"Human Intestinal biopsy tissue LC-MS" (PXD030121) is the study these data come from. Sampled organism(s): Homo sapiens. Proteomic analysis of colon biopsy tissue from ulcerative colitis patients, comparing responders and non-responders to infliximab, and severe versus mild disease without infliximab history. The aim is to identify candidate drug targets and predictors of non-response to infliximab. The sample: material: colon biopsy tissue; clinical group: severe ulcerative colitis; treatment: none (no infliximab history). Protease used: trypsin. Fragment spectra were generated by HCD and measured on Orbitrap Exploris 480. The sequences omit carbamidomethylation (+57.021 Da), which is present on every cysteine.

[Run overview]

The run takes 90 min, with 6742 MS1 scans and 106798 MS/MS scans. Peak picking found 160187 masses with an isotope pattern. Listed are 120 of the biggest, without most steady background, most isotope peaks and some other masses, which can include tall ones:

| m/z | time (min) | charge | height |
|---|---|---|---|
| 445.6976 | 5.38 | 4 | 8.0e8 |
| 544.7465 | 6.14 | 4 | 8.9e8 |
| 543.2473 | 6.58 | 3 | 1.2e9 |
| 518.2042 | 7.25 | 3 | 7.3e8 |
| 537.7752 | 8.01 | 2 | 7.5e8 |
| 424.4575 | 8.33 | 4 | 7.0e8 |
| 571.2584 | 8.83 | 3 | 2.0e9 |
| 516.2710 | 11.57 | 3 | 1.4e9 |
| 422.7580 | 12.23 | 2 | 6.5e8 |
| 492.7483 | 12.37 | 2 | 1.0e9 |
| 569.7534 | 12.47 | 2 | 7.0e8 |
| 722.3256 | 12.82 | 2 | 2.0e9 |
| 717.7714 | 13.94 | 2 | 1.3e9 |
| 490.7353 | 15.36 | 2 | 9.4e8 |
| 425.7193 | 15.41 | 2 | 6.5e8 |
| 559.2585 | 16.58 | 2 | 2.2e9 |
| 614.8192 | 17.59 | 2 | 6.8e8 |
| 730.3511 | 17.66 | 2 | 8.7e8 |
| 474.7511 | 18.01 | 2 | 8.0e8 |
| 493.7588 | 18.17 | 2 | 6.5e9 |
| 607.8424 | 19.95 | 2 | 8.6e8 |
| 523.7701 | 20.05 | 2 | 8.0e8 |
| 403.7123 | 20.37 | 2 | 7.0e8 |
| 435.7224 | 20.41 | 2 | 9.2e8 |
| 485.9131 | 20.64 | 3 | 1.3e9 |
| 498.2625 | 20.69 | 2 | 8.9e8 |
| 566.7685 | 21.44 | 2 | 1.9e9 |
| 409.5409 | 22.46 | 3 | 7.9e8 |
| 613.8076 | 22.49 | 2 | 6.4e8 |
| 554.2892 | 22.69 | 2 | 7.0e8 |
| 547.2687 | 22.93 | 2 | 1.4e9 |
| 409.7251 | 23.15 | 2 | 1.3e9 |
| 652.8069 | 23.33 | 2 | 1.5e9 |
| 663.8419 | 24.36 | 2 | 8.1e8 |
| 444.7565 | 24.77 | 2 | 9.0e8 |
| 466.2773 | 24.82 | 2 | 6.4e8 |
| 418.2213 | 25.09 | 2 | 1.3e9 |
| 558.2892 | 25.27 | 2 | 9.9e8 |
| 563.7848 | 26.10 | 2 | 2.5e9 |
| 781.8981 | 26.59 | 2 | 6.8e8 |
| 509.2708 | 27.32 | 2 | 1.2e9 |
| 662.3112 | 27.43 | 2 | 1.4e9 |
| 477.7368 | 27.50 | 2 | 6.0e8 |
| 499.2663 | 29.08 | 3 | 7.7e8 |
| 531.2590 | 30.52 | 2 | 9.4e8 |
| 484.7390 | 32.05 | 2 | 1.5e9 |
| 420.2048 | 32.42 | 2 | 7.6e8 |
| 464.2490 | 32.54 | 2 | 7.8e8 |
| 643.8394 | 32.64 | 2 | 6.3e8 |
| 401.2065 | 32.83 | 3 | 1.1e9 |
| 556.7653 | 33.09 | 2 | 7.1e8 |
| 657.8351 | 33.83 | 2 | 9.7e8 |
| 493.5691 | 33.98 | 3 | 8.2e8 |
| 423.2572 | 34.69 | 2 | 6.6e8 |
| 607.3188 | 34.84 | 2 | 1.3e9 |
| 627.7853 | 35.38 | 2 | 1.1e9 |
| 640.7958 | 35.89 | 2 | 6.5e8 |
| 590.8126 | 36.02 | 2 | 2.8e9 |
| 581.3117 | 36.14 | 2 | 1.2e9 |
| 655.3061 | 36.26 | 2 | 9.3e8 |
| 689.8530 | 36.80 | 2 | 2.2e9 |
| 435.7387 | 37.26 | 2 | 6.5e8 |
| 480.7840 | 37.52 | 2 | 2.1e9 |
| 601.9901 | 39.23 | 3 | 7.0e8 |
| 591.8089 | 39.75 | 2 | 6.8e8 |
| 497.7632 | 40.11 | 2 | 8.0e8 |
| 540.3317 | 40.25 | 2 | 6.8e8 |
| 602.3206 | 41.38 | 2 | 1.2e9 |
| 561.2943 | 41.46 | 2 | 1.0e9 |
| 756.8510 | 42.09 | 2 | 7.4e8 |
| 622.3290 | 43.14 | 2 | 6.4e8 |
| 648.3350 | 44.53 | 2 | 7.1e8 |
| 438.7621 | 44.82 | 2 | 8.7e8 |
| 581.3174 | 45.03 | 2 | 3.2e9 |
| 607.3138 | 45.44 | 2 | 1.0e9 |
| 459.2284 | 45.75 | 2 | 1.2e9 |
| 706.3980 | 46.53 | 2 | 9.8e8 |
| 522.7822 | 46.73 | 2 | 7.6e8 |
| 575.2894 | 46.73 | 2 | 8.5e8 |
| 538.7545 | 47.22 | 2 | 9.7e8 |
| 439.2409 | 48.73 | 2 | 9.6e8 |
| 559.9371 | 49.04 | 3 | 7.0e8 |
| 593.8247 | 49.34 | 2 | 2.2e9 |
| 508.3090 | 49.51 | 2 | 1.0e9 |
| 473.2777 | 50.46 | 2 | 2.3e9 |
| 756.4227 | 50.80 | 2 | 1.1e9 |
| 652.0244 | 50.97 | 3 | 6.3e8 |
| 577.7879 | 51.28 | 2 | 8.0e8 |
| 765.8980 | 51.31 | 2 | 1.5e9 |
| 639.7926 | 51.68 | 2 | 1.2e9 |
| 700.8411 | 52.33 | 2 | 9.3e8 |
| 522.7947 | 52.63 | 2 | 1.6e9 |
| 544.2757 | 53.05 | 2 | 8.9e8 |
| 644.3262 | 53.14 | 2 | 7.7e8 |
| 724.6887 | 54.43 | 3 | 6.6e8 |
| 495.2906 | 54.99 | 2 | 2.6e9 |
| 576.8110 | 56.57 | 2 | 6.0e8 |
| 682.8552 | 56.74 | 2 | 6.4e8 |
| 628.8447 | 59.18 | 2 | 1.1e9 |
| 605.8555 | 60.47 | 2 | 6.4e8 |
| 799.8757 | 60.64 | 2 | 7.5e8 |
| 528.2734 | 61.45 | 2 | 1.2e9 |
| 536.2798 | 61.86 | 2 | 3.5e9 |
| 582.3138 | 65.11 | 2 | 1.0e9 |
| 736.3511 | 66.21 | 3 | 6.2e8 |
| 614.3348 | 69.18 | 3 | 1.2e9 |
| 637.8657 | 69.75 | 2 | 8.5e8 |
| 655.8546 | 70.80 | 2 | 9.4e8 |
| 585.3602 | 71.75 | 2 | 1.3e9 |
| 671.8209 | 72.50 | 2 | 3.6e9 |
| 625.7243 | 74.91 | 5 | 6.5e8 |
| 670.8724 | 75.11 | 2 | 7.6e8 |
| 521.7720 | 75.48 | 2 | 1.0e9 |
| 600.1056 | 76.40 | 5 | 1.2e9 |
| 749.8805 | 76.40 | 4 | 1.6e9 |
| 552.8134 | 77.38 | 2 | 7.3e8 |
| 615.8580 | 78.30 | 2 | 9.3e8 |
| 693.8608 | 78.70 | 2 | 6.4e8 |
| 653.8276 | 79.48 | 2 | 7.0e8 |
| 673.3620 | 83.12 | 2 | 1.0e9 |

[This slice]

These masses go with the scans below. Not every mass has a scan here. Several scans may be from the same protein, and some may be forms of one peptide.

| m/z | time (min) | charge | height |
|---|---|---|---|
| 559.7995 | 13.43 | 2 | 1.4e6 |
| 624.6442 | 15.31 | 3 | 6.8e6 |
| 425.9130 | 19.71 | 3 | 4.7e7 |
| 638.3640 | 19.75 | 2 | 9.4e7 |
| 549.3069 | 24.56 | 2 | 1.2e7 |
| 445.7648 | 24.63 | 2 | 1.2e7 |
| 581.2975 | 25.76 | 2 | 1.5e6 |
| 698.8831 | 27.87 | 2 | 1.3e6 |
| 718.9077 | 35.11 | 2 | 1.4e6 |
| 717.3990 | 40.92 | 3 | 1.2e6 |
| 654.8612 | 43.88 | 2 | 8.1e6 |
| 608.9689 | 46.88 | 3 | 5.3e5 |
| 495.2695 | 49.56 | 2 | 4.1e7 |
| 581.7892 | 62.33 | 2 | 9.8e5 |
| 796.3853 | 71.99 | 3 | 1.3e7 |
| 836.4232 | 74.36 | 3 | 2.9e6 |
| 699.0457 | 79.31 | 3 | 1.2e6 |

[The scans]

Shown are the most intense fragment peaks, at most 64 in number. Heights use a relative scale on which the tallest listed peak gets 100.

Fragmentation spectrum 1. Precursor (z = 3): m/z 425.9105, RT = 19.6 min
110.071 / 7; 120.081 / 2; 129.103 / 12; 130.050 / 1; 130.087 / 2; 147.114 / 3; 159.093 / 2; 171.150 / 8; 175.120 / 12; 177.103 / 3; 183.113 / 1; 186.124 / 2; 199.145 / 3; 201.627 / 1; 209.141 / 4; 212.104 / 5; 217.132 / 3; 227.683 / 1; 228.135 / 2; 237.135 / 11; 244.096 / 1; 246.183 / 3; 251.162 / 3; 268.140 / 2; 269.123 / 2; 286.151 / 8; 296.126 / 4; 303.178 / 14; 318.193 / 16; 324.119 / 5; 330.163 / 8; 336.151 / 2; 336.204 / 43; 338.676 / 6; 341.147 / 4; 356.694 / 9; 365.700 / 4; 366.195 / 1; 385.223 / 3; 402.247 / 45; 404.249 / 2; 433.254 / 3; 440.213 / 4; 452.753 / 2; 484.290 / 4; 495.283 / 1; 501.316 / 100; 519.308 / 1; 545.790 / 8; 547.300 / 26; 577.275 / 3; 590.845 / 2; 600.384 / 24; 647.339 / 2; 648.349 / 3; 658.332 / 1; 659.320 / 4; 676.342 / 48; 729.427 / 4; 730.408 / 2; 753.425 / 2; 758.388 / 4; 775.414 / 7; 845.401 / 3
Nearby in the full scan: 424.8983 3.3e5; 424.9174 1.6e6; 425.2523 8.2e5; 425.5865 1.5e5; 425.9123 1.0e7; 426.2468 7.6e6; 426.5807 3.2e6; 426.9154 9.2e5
Proposed peptide: HVVPNEVVVQR
Conf.: very strong, 99%
From: Gelsolin (GSN, P06396)
Fragment annotation: imm(H) (110.071), internal-VV-CO (171.150), y1 (175.120), internal-VV (199.145), y3++ (201.627), a2 (209.141), internal-PN (212.104), b4++ (217.132), internal-VQ (228.135), b2 (237.135), y4++ (251.162), y2-NH3 (286.151), y2 (303.178), b3-H2O (318.193), b6-NH3++ (330.163), b3 (336.204), b6++ (338.676), internal-PNE (341.147), y3-NH3 (385.223), y3 (402.247), b4 (433.254), internal-VPNE (440.213), y4-NH3 (484.290), y4 (501.316), a5 (519.308), b5 (547.300), y5 (600.384), a6 (648.349), b6-H2O (658.332), b6-NH3 (659.320), b6 (676.342), y6 (729.427), b7-NH3 (758.388), b7 (775.414)

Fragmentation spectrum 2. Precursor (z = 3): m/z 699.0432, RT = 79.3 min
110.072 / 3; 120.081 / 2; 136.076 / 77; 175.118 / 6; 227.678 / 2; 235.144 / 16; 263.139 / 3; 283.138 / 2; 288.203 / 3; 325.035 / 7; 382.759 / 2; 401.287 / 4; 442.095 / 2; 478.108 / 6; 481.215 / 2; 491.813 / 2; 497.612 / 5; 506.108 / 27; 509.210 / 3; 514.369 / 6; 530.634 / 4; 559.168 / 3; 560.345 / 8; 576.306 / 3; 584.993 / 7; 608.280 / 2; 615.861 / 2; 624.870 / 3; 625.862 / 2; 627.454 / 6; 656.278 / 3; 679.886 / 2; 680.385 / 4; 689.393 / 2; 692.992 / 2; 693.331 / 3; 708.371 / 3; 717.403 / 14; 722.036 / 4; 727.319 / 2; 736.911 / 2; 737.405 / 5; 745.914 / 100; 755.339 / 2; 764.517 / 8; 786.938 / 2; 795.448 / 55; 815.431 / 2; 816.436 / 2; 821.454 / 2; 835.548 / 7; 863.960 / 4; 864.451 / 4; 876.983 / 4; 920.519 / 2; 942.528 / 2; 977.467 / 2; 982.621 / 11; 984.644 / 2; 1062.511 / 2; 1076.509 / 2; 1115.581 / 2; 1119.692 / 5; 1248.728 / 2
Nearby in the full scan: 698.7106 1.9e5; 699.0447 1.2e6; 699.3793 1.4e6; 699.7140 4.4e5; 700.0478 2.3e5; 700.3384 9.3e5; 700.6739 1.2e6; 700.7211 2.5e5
Proposed peptide: TGPLPPGPPPEIVIYQELR and a sodium ion in place of a proton (+21.982 Da), position not fixed by the fragments
Conf.: moderate, 70%
From: Prostaglandin reductase 1 (PTGR1, Q14914), if the peptide is right
Fragment annotation: imm(Y) (136.076), y1 (175.118), y2 (288.203), a8 (689.393), y5 (708.371), b8 (717.403), y14++ (815.431), y6 (821.454), y15++ (863.960), y7 (920.519), b11 (1062.511)

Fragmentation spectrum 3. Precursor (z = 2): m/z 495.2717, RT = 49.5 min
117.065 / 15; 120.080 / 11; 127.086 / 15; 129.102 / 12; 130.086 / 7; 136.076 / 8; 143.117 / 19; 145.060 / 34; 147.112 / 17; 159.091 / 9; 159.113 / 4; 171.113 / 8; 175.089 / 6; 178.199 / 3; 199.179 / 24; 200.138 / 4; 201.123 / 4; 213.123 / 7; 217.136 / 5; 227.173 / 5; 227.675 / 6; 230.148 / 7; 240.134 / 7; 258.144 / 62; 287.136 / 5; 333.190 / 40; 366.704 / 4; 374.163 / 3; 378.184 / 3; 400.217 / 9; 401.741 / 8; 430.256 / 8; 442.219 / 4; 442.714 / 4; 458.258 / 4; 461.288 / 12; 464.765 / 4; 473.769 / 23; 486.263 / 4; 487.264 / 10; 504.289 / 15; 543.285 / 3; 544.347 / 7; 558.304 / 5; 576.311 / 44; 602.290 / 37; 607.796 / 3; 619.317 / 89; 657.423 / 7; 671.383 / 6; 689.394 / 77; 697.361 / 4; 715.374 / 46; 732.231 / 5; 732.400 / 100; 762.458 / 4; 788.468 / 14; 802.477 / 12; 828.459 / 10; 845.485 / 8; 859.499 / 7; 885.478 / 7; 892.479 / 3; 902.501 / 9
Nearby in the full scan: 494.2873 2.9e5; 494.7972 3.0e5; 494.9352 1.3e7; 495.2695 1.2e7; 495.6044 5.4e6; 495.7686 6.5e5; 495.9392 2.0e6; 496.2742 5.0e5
Proposed peptide: SGLLDK(carb)WK
Conf.: strong, 90%
From: Signal peptidase complex subunit 2 (SPCS2, Q15005)
Fragment annotation: a2 (117.065), y1-H2O (129.102), y1-NH3 (130.086), internal-GL-CO (143.117), b2 (145.060), y1 (147.112), imm(W) (159.091), internal-GL (171.113), internal-LL-CO (199.179), internal-LL (227.173), a3 (230.148), b3-H2O (240.134), b3 (258.144), internal-DK(carb) (287.136), y2 (333.190), y5++ (366.704), internal-LDK(carb) (400.217), y3-NH3 (487.264), y3 (504.289), y4-NH3 (602.290), y4 (619.317), y5-NH3 (715.374), y5 (732.400), y6-NH3 (828.459), y6 (845.485), y7-NH3 (885.478), y7 (902.501)

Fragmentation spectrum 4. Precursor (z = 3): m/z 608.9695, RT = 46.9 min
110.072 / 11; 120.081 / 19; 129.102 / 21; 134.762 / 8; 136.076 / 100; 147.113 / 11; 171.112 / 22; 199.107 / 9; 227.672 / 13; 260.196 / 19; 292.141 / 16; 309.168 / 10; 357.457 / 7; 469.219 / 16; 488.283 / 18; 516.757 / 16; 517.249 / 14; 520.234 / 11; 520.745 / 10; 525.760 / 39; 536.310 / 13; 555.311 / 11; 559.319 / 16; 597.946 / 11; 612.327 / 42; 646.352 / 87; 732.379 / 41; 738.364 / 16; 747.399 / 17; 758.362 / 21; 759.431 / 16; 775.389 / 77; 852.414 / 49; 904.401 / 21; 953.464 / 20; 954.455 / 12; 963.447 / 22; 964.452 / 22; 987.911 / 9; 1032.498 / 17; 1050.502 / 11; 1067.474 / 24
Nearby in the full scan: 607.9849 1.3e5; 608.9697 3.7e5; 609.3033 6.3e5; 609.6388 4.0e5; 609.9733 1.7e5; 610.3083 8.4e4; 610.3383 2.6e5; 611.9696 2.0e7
Proposed peptide: K(carb)HFVGYPTNSDFELK
Conf.: strong, 85%
From: Prostaglandin reductase 1 (PTGR1, Q14914)
Fragment annotation: imm(H) (110.072), imm(F) (120.081), y1-H2O (129.102), imm(Y) (136.076), y1 (147.113), internal-PT-CO (171.112), internal-PT (199.107), y2 (260.196), b2-NH3 (292.141), b2 (309.168), y9-H2O++ (516.757), y9-NH3++ (517.249), y9++ (525.760), y4 (536.310), b4 (555.311), b5 (612.327), y6 (738.364), a6 (747.399), b6-NH3 (758.362), b6 (775.389), y7 (852.414), y8 (953.464), y9-H2O (1032.498), y9 (1050.502)

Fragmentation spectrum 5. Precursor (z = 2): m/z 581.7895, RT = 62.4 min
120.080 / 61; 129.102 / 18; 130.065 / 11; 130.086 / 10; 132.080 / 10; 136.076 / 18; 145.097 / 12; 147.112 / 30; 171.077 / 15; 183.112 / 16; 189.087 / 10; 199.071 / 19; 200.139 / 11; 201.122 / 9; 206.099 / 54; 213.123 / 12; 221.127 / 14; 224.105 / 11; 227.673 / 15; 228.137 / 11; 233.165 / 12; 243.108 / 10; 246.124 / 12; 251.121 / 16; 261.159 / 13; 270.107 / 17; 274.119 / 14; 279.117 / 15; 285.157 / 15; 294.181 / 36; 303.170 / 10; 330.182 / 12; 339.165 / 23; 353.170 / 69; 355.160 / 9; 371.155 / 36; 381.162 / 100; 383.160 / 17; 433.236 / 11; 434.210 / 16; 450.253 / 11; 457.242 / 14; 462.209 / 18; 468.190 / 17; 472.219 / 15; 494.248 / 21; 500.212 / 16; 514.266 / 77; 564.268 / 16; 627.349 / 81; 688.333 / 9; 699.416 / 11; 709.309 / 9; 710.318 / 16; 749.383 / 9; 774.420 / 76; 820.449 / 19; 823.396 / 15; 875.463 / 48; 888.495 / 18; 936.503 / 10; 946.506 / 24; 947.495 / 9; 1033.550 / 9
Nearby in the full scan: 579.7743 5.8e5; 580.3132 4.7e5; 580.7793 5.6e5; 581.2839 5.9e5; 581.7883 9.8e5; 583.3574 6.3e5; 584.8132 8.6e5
Proposed peptide: ESATFLGYFK
Conf.: very strong, 99%
From: Gelsolin (GSN, P06396)
Fragment annotation: imm(F) (120.080), y1-H2O (129.102), y1-NH3 (130.086), imm(Y) (136.076), y1 (147.112), a2 (189.087), b2-H2O (199.071), internal-FL-CO (233.165), internal-FL (261.159), b3-H2O (270.107), y2 (294.181), b4-H2O (371.155), y3 (457.242), y4 (514.266), y5 (627.349), b7-H2O (688.333), y6 (774.420), y7 (875.463), y8 (946.506), y9 (1033.550)

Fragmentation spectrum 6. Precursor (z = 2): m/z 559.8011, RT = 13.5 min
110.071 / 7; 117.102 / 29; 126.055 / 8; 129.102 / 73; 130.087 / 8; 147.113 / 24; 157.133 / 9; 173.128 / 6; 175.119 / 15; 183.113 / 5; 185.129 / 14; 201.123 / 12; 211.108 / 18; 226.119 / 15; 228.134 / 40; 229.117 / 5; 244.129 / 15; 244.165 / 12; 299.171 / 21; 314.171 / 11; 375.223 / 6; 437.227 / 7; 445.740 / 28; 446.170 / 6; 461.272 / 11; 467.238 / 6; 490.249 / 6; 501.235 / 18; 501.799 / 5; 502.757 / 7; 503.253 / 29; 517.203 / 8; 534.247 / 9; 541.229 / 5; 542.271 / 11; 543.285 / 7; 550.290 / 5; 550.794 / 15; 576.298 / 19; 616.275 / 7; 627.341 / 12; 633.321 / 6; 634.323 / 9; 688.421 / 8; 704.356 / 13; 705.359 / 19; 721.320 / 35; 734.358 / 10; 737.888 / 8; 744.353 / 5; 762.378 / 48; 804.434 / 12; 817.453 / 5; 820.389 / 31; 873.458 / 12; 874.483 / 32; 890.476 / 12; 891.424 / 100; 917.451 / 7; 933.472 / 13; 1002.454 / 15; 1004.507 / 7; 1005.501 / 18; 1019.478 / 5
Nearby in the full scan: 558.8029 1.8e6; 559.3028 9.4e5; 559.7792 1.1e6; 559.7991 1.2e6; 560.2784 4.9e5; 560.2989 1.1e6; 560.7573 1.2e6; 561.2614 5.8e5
Proposed peptide: IDKWDGSAVK
Conf.: strong, 90%
From: Signal peptidase complex subunit 2 (SPCS2, Q15005)
Fragment annotation: y1-H2O (129.102), y1-NH3 (130.087), y1 (147.113), a2 (201.123), b2-H2O (211.108), b2 (229.117), y8-NH3++ (437.227), y8++ (445.740), internal-WDGS (446.170), y5 (461.272), y9++ (503.253), prec-H2O++ (550.794), y6 (576.298), y7 (762.378), y8 (890.476), y9 (1005.501)

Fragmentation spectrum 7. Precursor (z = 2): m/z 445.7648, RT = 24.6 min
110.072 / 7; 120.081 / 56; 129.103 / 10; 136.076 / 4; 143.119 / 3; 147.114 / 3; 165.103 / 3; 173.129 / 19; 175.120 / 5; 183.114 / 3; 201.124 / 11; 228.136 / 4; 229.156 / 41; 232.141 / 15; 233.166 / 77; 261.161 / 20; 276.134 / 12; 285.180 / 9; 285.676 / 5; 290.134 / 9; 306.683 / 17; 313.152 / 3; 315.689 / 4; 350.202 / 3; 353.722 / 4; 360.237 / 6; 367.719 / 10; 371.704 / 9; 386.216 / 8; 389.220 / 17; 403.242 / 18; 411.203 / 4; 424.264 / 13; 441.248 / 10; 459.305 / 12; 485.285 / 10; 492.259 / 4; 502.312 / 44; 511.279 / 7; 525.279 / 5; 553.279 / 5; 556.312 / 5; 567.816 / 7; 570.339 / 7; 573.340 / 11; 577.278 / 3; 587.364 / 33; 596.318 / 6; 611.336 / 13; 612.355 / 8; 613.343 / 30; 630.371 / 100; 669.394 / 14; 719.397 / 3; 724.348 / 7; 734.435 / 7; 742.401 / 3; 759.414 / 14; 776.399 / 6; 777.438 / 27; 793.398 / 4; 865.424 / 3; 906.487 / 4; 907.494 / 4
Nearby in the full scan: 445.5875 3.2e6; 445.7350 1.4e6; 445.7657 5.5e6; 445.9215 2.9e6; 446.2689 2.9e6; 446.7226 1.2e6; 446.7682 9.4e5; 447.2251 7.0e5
Proposed peptide: LFQVK(carb)GR
Conf.: strong, 90%
From: Gelsolin (GSN, P06396)
Fragment annotation: imm(F) (120.081), y1 (175.120), internal-QV (228.136), y2 (232.141), a2 (233.166), b2 (261.161), internal-FQ (276.134), y5++ (315.689), y3-NH3 (386.216), b3 (389.220), y3 (403.242), y4-NH3 (485.285), y4 (502.312), y5-NH3 (613.343), y5 (630.371), y6 (777.438)

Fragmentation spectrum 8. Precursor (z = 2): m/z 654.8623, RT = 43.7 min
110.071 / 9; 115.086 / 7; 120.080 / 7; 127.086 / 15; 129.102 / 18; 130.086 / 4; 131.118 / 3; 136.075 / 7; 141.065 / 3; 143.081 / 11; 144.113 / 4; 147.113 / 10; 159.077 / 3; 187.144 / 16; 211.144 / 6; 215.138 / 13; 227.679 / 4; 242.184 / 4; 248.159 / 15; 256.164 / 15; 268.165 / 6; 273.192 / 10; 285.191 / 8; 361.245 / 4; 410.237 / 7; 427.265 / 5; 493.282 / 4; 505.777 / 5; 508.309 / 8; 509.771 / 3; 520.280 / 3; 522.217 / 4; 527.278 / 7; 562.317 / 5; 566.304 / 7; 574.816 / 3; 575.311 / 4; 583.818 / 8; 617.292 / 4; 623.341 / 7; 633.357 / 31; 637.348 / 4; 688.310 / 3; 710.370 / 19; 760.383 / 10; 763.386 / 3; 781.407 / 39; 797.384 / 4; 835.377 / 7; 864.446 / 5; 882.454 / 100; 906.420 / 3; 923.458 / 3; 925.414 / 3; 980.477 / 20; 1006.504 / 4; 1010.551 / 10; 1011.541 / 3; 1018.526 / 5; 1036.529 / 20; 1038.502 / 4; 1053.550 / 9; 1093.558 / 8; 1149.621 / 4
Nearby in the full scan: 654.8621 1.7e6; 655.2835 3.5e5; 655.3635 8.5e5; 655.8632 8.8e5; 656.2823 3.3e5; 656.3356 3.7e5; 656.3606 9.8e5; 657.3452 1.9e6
Proposed peptide: AALK(carb)TASDFITK
Conf.: strong, 90%
From: Gelsolin (GSN, P06396)
Fragment annotation: a2 (115.086), imm(F) (120.080), y1-H2O (129.102), y1-NH3 (130.086), internal-AS-H2O (141.065), b2 (143.081), y1 (147.113), internal-AS (159.077), internal-IT-CO (187.144), internal-IT (215.138), y2 (248.159), b3 (256.164), internal-LK(carb) (285.191), y3 (361.245), b4-NH3 (410.237), b4 (427.265), y4 (508.309), y9++ (527.278), y10-H2O++ (574.816), y10-NH3++ (575.311), y10++ (583.818), y5 (623.341), y6 (710.370), y7-H2O (763.386), y7 (781.407), y8-H2O (864.446), y8 (882.454), y9-NH3 (1036.529), y9 (1053.550), y10-NH3 (1149.621)

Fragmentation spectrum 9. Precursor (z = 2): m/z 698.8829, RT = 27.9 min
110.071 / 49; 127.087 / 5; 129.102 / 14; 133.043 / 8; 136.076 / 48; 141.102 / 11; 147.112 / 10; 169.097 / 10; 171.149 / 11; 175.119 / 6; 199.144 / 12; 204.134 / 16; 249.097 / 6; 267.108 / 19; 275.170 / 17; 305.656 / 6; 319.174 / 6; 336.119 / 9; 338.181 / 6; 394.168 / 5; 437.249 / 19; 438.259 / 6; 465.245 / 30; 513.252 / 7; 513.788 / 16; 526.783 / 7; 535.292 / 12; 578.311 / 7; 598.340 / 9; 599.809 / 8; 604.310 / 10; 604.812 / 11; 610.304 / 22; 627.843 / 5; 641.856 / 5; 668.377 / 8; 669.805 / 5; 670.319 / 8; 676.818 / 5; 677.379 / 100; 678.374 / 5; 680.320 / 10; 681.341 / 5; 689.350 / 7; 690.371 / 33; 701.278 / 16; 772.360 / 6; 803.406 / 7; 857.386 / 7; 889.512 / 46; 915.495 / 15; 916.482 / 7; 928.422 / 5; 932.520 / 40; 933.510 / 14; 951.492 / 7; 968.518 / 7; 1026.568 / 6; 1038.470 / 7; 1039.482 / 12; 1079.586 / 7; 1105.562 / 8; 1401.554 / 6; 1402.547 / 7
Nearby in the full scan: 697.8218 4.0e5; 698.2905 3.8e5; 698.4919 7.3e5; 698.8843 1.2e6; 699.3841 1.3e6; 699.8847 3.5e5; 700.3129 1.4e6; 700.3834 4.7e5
Proposed peptide: VVEHPEFLK(carb)AGK
Conf.: strong, 90%
From: Gelsolin (GSN, P06396)
Fragment annotation: imm(H) (110.071), y1-H2O (129.102), y1 (147.112), a2 (171.149), b2 (199.144), y2 (204.134), y3 (275.170), a4 (437.249), b4 (465.245), y9-NH3++ (526.783), y9++ (535.292), y10++ (599.809), prec-NH3++ (690.371), y8-NH3 (915.495), y8 (932.520), b8 (951.492), b9-NH3 (1105.562)

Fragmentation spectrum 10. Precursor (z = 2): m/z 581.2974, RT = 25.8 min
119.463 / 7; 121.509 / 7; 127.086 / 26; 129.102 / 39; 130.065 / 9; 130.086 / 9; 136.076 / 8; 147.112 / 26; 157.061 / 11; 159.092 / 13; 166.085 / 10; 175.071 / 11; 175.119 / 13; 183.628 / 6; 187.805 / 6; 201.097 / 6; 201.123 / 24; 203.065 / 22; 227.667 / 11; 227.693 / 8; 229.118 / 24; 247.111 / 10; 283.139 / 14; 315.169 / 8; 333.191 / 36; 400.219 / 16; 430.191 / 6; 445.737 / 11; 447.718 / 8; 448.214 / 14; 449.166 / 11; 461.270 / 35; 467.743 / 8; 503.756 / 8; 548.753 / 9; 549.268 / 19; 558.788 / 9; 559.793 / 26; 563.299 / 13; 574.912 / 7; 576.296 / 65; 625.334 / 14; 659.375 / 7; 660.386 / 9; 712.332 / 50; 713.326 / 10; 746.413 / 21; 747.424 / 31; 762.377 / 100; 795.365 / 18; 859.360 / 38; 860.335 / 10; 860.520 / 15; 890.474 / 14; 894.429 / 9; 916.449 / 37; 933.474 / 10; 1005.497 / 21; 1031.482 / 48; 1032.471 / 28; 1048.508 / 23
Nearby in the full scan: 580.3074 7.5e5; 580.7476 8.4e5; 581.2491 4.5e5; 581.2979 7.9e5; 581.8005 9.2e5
Relative to scan 6, the neutral mass is about 42.99 Da heavier. Recurring here: that scan's b2, y1, y5, y6 and y7. Shifted by that mass: scan 6's y8 to 933.474, y9 to 1048.508.
Proposed peptide: IDK(carb)WDGSAVK
Conf.: strong, 90%
From: Signal peptidase complex subunit 2 (SPCS2, Q15005)
Fragment annotation: y1-H2O (129.102), y1-NH3 (130.086), y1 (147.112), imm(W) (159.092), a2 (201.123), b2 (229.118), b3 (400.219), y5 (461.270), y6 (576.296), y7 (762.377), y8-NH3 (916.449), y8 (933.474), y9-NH3 (1031.482), y9 (1048.508)

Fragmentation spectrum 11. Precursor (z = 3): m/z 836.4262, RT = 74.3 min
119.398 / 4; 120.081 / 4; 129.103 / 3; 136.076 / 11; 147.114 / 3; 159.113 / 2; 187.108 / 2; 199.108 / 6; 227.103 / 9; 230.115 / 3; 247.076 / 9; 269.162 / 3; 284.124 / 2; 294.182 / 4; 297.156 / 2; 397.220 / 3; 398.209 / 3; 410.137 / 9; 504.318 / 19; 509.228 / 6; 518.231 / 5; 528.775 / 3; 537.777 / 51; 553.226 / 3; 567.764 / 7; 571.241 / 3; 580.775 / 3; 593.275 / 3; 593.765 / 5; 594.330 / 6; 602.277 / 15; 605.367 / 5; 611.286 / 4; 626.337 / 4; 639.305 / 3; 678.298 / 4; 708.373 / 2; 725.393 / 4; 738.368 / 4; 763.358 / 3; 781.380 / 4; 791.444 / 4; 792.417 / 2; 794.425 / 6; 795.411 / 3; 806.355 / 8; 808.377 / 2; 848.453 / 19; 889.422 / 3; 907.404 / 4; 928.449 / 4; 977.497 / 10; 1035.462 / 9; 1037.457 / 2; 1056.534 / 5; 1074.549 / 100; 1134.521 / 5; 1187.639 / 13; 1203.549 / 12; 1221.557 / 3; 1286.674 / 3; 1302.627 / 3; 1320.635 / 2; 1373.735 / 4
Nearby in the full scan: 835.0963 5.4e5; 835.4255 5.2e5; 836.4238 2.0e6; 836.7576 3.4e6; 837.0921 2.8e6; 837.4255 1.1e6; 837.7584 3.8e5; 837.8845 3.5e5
Proposed peptide: MDYPK(carb)QTQVSVLPEGGETPLFK
Conf.: moderate, 80%
From: Gelsolin (GSN, P06396), if the peptide is right
Fragment annotation: imm(F) (120.081), y1-H2O (129.103), imm(Y) (136.076), y1 (147.114), internal-VS-CO (159.113), internal-VS (187.108), internal-TP (199.108), internal-PE (227.103), internal-QT (230.115), b2 (247.076), internal-PK(carb) (269.162), internal-PEG (284.124), y2 (294.182), internal-PK(carb)Q (397.220), b3 (410.137), y4 (504.318), b8-H2O++ (509.228), b8++ (518.231), y10-H2O++ (528.775), y10++ (537.777), b9++ (567.764), internal-PEGGET (571.241), y11++ (594.330), b10-H2O++ (602.277), y5 (605.367), b10++ (611.286), b5 (678.298), internal-PK(carb)QTQV (725.393), y7 (791.444), y15-NH3++ (792.417), b6 (806.355), y8 (848.453), b7 (907.404), y9 (977.497), b8 (1035.462), y10-H2O (1056.534), y10 (1074.549), b9 (1134.521), y11 (1187.639), b10-H2O (1203.549), b10 (1221.557), b11-H2O (1302.627), b11 (1320.635), y13 (1373.735)

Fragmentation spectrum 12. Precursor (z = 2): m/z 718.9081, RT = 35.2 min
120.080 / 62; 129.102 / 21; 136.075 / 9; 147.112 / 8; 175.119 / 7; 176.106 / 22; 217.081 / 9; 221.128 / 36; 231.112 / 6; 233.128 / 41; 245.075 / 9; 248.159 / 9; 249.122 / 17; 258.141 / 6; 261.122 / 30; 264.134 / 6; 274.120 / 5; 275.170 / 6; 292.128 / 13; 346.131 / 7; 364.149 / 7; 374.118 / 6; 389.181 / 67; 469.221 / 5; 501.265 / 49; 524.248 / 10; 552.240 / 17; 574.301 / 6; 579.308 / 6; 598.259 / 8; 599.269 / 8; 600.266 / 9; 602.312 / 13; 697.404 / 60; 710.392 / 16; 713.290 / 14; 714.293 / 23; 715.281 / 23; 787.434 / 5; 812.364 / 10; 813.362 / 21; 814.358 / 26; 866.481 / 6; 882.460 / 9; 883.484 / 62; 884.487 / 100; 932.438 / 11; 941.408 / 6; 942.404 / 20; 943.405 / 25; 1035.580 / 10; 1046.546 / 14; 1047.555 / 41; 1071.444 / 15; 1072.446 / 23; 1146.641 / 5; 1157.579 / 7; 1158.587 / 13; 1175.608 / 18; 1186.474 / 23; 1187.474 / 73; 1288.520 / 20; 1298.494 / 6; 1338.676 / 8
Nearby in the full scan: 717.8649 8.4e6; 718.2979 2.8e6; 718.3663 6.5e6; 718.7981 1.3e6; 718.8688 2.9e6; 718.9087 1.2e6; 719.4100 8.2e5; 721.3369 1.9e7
Proposed peptide: unidentified

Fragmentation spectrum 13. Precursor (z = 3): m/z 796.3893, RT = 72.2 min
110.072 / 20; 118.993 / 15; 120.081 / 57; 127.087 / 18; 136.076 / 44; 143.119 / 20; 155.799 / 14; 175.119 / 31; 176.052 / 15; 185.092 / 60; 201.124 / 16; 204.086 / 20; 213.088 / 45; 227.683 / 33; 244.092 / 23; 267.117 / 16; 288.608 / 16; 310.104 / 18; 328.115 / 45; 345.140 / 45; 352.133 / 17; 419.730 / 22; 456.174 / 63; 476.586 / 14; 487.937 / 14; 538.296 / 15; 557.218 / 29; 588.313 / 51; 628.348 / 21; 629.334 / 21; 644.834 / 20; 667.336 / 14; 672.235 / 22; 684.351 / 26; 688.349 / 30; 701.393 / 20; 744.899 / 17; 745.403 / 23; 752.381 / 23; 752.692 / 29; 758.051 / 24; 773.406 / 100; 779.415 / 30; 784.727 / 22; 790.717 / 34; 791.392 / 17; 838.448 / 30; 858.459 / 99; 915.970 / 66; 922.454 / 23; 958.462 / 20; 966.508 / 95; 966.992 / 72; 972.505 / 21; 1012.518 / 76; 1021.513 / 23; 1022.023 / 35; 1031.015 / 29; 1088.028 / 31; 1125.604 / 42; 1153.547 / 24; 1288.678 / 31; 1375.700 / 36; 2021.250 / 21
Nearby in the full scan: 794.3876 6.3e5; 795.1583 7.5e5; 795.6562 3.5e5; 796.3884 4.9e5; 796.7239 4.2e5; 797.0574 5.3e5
Proposed peptide: DPDQTDGLGLSYLSSHIANVER
Conf.: very strong, 99%
From: Gelsolin (GSN, P06396)
Fragment annotation: imm(H) (110.072), imm(Y) (136.076), y1 (175.119), a2 (185.092), internal-LS (201.124), b2 (213.088), internal-DQ (244.092), b3-H2O (310.104), b3 (328.115), internal-DQT (345.140), y7++ (419.730), b4 (456.174), b5 (557.218), y5 (588.313), y11++ (644.834), y12++ (688.349), y6 (701.393), y13++ (744.899), y13++ M+1 (745.403), y21+++ (758.051), y14++ (773.406), prec-NH3+++ (790.717), y7 (838.448), y16++ (858.459), y17++ (915.970), y18++ (966.508), y9 (1012.518), y19-H2O++ (1021.513), y19-NH3++ (1022.023), y20++ (1088.028), y10 (1125.604), y11 (1288.678), y12 (1375.700)

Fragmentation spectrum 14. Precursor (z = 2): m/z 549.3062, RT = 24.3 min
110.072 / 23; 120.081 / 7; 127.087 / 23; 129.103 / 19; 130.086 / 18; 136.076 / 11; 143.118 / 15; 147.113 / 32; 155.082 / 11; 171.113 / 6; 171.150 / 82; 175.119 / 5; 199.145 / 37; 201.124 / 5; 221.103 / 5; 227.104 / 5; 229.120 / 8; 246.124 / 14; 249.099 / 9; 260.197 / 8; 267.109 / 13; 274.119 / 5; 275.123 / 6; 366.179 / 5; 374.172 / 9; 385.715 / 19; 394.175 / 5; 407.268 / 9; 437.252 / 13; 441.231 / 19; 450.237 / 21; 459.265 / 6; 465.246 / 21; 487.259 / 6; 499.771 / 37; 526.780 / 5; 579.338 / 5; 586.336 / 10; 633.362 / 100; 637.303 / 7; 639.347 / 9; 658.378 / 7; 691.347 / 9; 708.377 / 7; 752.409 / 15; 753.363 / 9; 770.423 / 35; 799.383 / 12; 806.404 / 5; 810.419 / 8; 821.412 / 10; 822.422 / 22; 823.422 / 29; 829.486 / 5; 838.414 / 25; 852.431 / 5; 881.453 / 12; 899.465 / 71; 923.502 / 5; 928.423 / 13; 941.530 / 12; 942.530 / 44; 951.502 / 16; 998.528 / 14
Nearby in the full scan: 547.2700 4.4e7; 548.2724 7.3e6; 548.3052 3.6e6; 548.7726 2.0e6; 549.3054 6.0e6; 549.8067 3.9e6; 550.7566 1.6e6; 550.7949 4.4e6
Compared with scan 9, the neutral mass is about 299.15 Da lighter. Shared peaks include that scan's b2, b4, b8 and y1. Shifted by that mass, divided by the ion's charge: scan 9's y8 to 633.362 (y5 here), y9++ to 385.715 (y6++ here), y10++ to 450.237 (y7++ here).
Proposed peptide: VVEHPEFLK
Conf.: very strong, 99%
From: Gelsolin (GSN, P06396)
Fragment annotation: imm(H) (110.072), imm(F) (120.081), y1-H2O (129.103), y1-NH3 (130.086), y1 (147.113), a2 (171.150), b2 (199.145), internal-VE-CO (201.124), internal-PE (227.104), internal-VE (229.120), internal-EH-H2O (249.099), y2 (260.197), internal-EH (267.109), internal-VEH (366.179), internal-PEF (374.172), y6++ (385.715), y3 (407.268), a4 (437.252), y7-H2O++ (441.231), y7++ (450.237), b4 (465.246), internal-PEFL (487.259), y8++ (499.771), y5 (633.362), b6 (691.347), y6-H2O (752.409), y6 (770.423), a7 (810.419), b7 (838.414), y7-H2O (881.453), y7 (899.465), a8 (923.502), b8 (951.502), y8 (998.528)

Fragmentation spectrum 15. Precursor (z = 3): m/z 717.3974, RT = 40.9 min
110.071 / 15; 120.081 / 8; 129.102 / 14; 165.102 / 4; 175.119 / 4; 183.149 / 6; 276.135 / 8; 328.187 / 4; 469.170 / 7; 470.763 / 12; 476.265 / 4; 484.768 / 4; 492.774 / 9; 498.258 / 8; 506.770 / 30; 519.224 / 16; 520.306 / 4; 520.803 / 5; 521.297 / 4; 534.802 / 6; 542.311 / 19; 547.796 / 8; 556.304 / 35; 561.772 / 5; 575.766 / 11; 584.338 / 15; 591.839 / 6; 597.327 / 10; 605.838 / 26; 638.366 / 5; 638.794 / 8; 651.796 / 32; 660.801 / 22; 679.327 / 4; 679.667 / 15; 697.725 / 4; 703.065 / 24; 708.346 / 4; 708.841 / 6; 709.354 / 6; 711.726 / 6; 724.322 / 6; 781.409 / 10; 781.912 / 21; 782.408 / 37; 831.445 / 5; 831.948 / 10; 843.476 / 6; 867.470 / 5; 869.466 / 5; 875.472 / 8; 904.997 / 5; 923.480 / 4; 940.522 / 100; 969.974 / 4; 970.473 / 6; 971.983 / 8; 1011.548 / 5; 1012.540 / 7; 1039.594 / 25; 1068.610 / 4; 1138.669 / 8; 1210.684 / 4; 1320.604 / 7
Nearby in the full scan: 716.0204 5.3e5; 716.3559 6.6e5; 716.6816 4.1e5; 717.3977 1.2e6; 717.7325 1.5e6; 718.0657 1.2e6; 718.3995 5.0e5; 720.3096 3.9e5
Proposed peptide: KGGVASGFK(carb)HVVPNEVVVQR
Conf.: weak, 40%
From: Gelsolin (GSN, P06396), if the peptide is right
Fragment annotation: imm(H) (110.071), imm(F) (120.081), y1 (175.119), internal-EVV (328.187), y8++ (470.763), b10-NH3++ (498.258), b10++ (506.770), y9++ (520.306), b11-NH3++ (547.796), b11++ (556.304), b12-NH3++ (597.327), b12++ (605.838), y11++ (638.366), prec-NH3+++ (711.726), y7 (843.476), y15++ (869.466), b9 (875.472), y16++ (904.997), y8-NH3 (923.480), y8 (940.522), y19++ (1011.548), b10 (1012.540), y9 (1039.594), y10 (1138.669), b12 (1210.684)

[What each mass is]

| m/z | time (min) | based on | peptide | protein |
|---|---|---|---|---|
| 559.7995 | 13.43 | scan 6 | IDKWDGSAVK | SPCS2 |
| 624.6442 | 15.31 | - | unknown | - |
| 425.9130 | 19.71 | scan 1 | HVVPNEVVVQR | GSN |
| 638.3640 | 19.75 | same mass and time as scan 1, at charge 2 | HVVPNEVVVQR | GSN |
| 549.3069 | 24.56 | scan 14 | VVEHPEFLK | GSN |
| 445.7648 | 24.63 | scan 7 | LFQVK(carb)GR | GSN |
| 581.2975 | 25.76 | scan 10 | IDK(carb)WDGSAVK | SPCS2 |
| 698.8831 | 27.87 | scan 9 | VVEHPEFLK(carb)AGK | GSN |
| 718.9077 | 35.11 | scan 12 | unknown | - |
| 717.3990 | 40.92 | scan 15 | KGGVASGFK(carb)HVVPNEVVVQR (only a guess) | GSN, if the peptide is right |
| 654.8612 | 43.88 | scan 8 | AALK(carb)TASDFITK | GSN |
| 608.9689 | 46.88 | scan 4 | K(carb)HFVGYPTNSDFELK | PTGR1 |
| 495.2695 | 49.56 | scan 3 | SGLLDK(carb)WK | SPCS2 |
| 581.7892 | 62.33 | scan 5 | ESATFLGYFK | GSN |
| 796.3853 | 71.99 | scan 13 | DPDQTDGLGLSYLSSHIANVER | GSN |
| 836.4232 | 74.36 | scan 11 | MDYPK(carb)QTQVSVLPEGGETPLFK (uncertain) | GSN, if the peptide is right |
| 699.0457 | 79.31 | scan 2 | TGPLPPGPPPEIVIYQELR and a sodium ion in place of a proton (+21.982 Da), position not fixed by the fragments (uncertain) | PTGR1, if the peptide is right |

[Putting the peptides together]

- Scans 1, 5, 7, 8, 9, 13 and 14: 7 peptides of Gelsolin (GSN, P06396). These scans cover residues 53-64, 153-162, 178-195, 357-368 and 398-419 of its 782 residues. Scans 11 and 15 may belong here too.
- Scans 3, 6 and 10: 2 peptides of Signal peptidase complex subunit 2 (SPCS2, Q15005). These scans cover residues 33-40 and 48-57 of its 226 residues.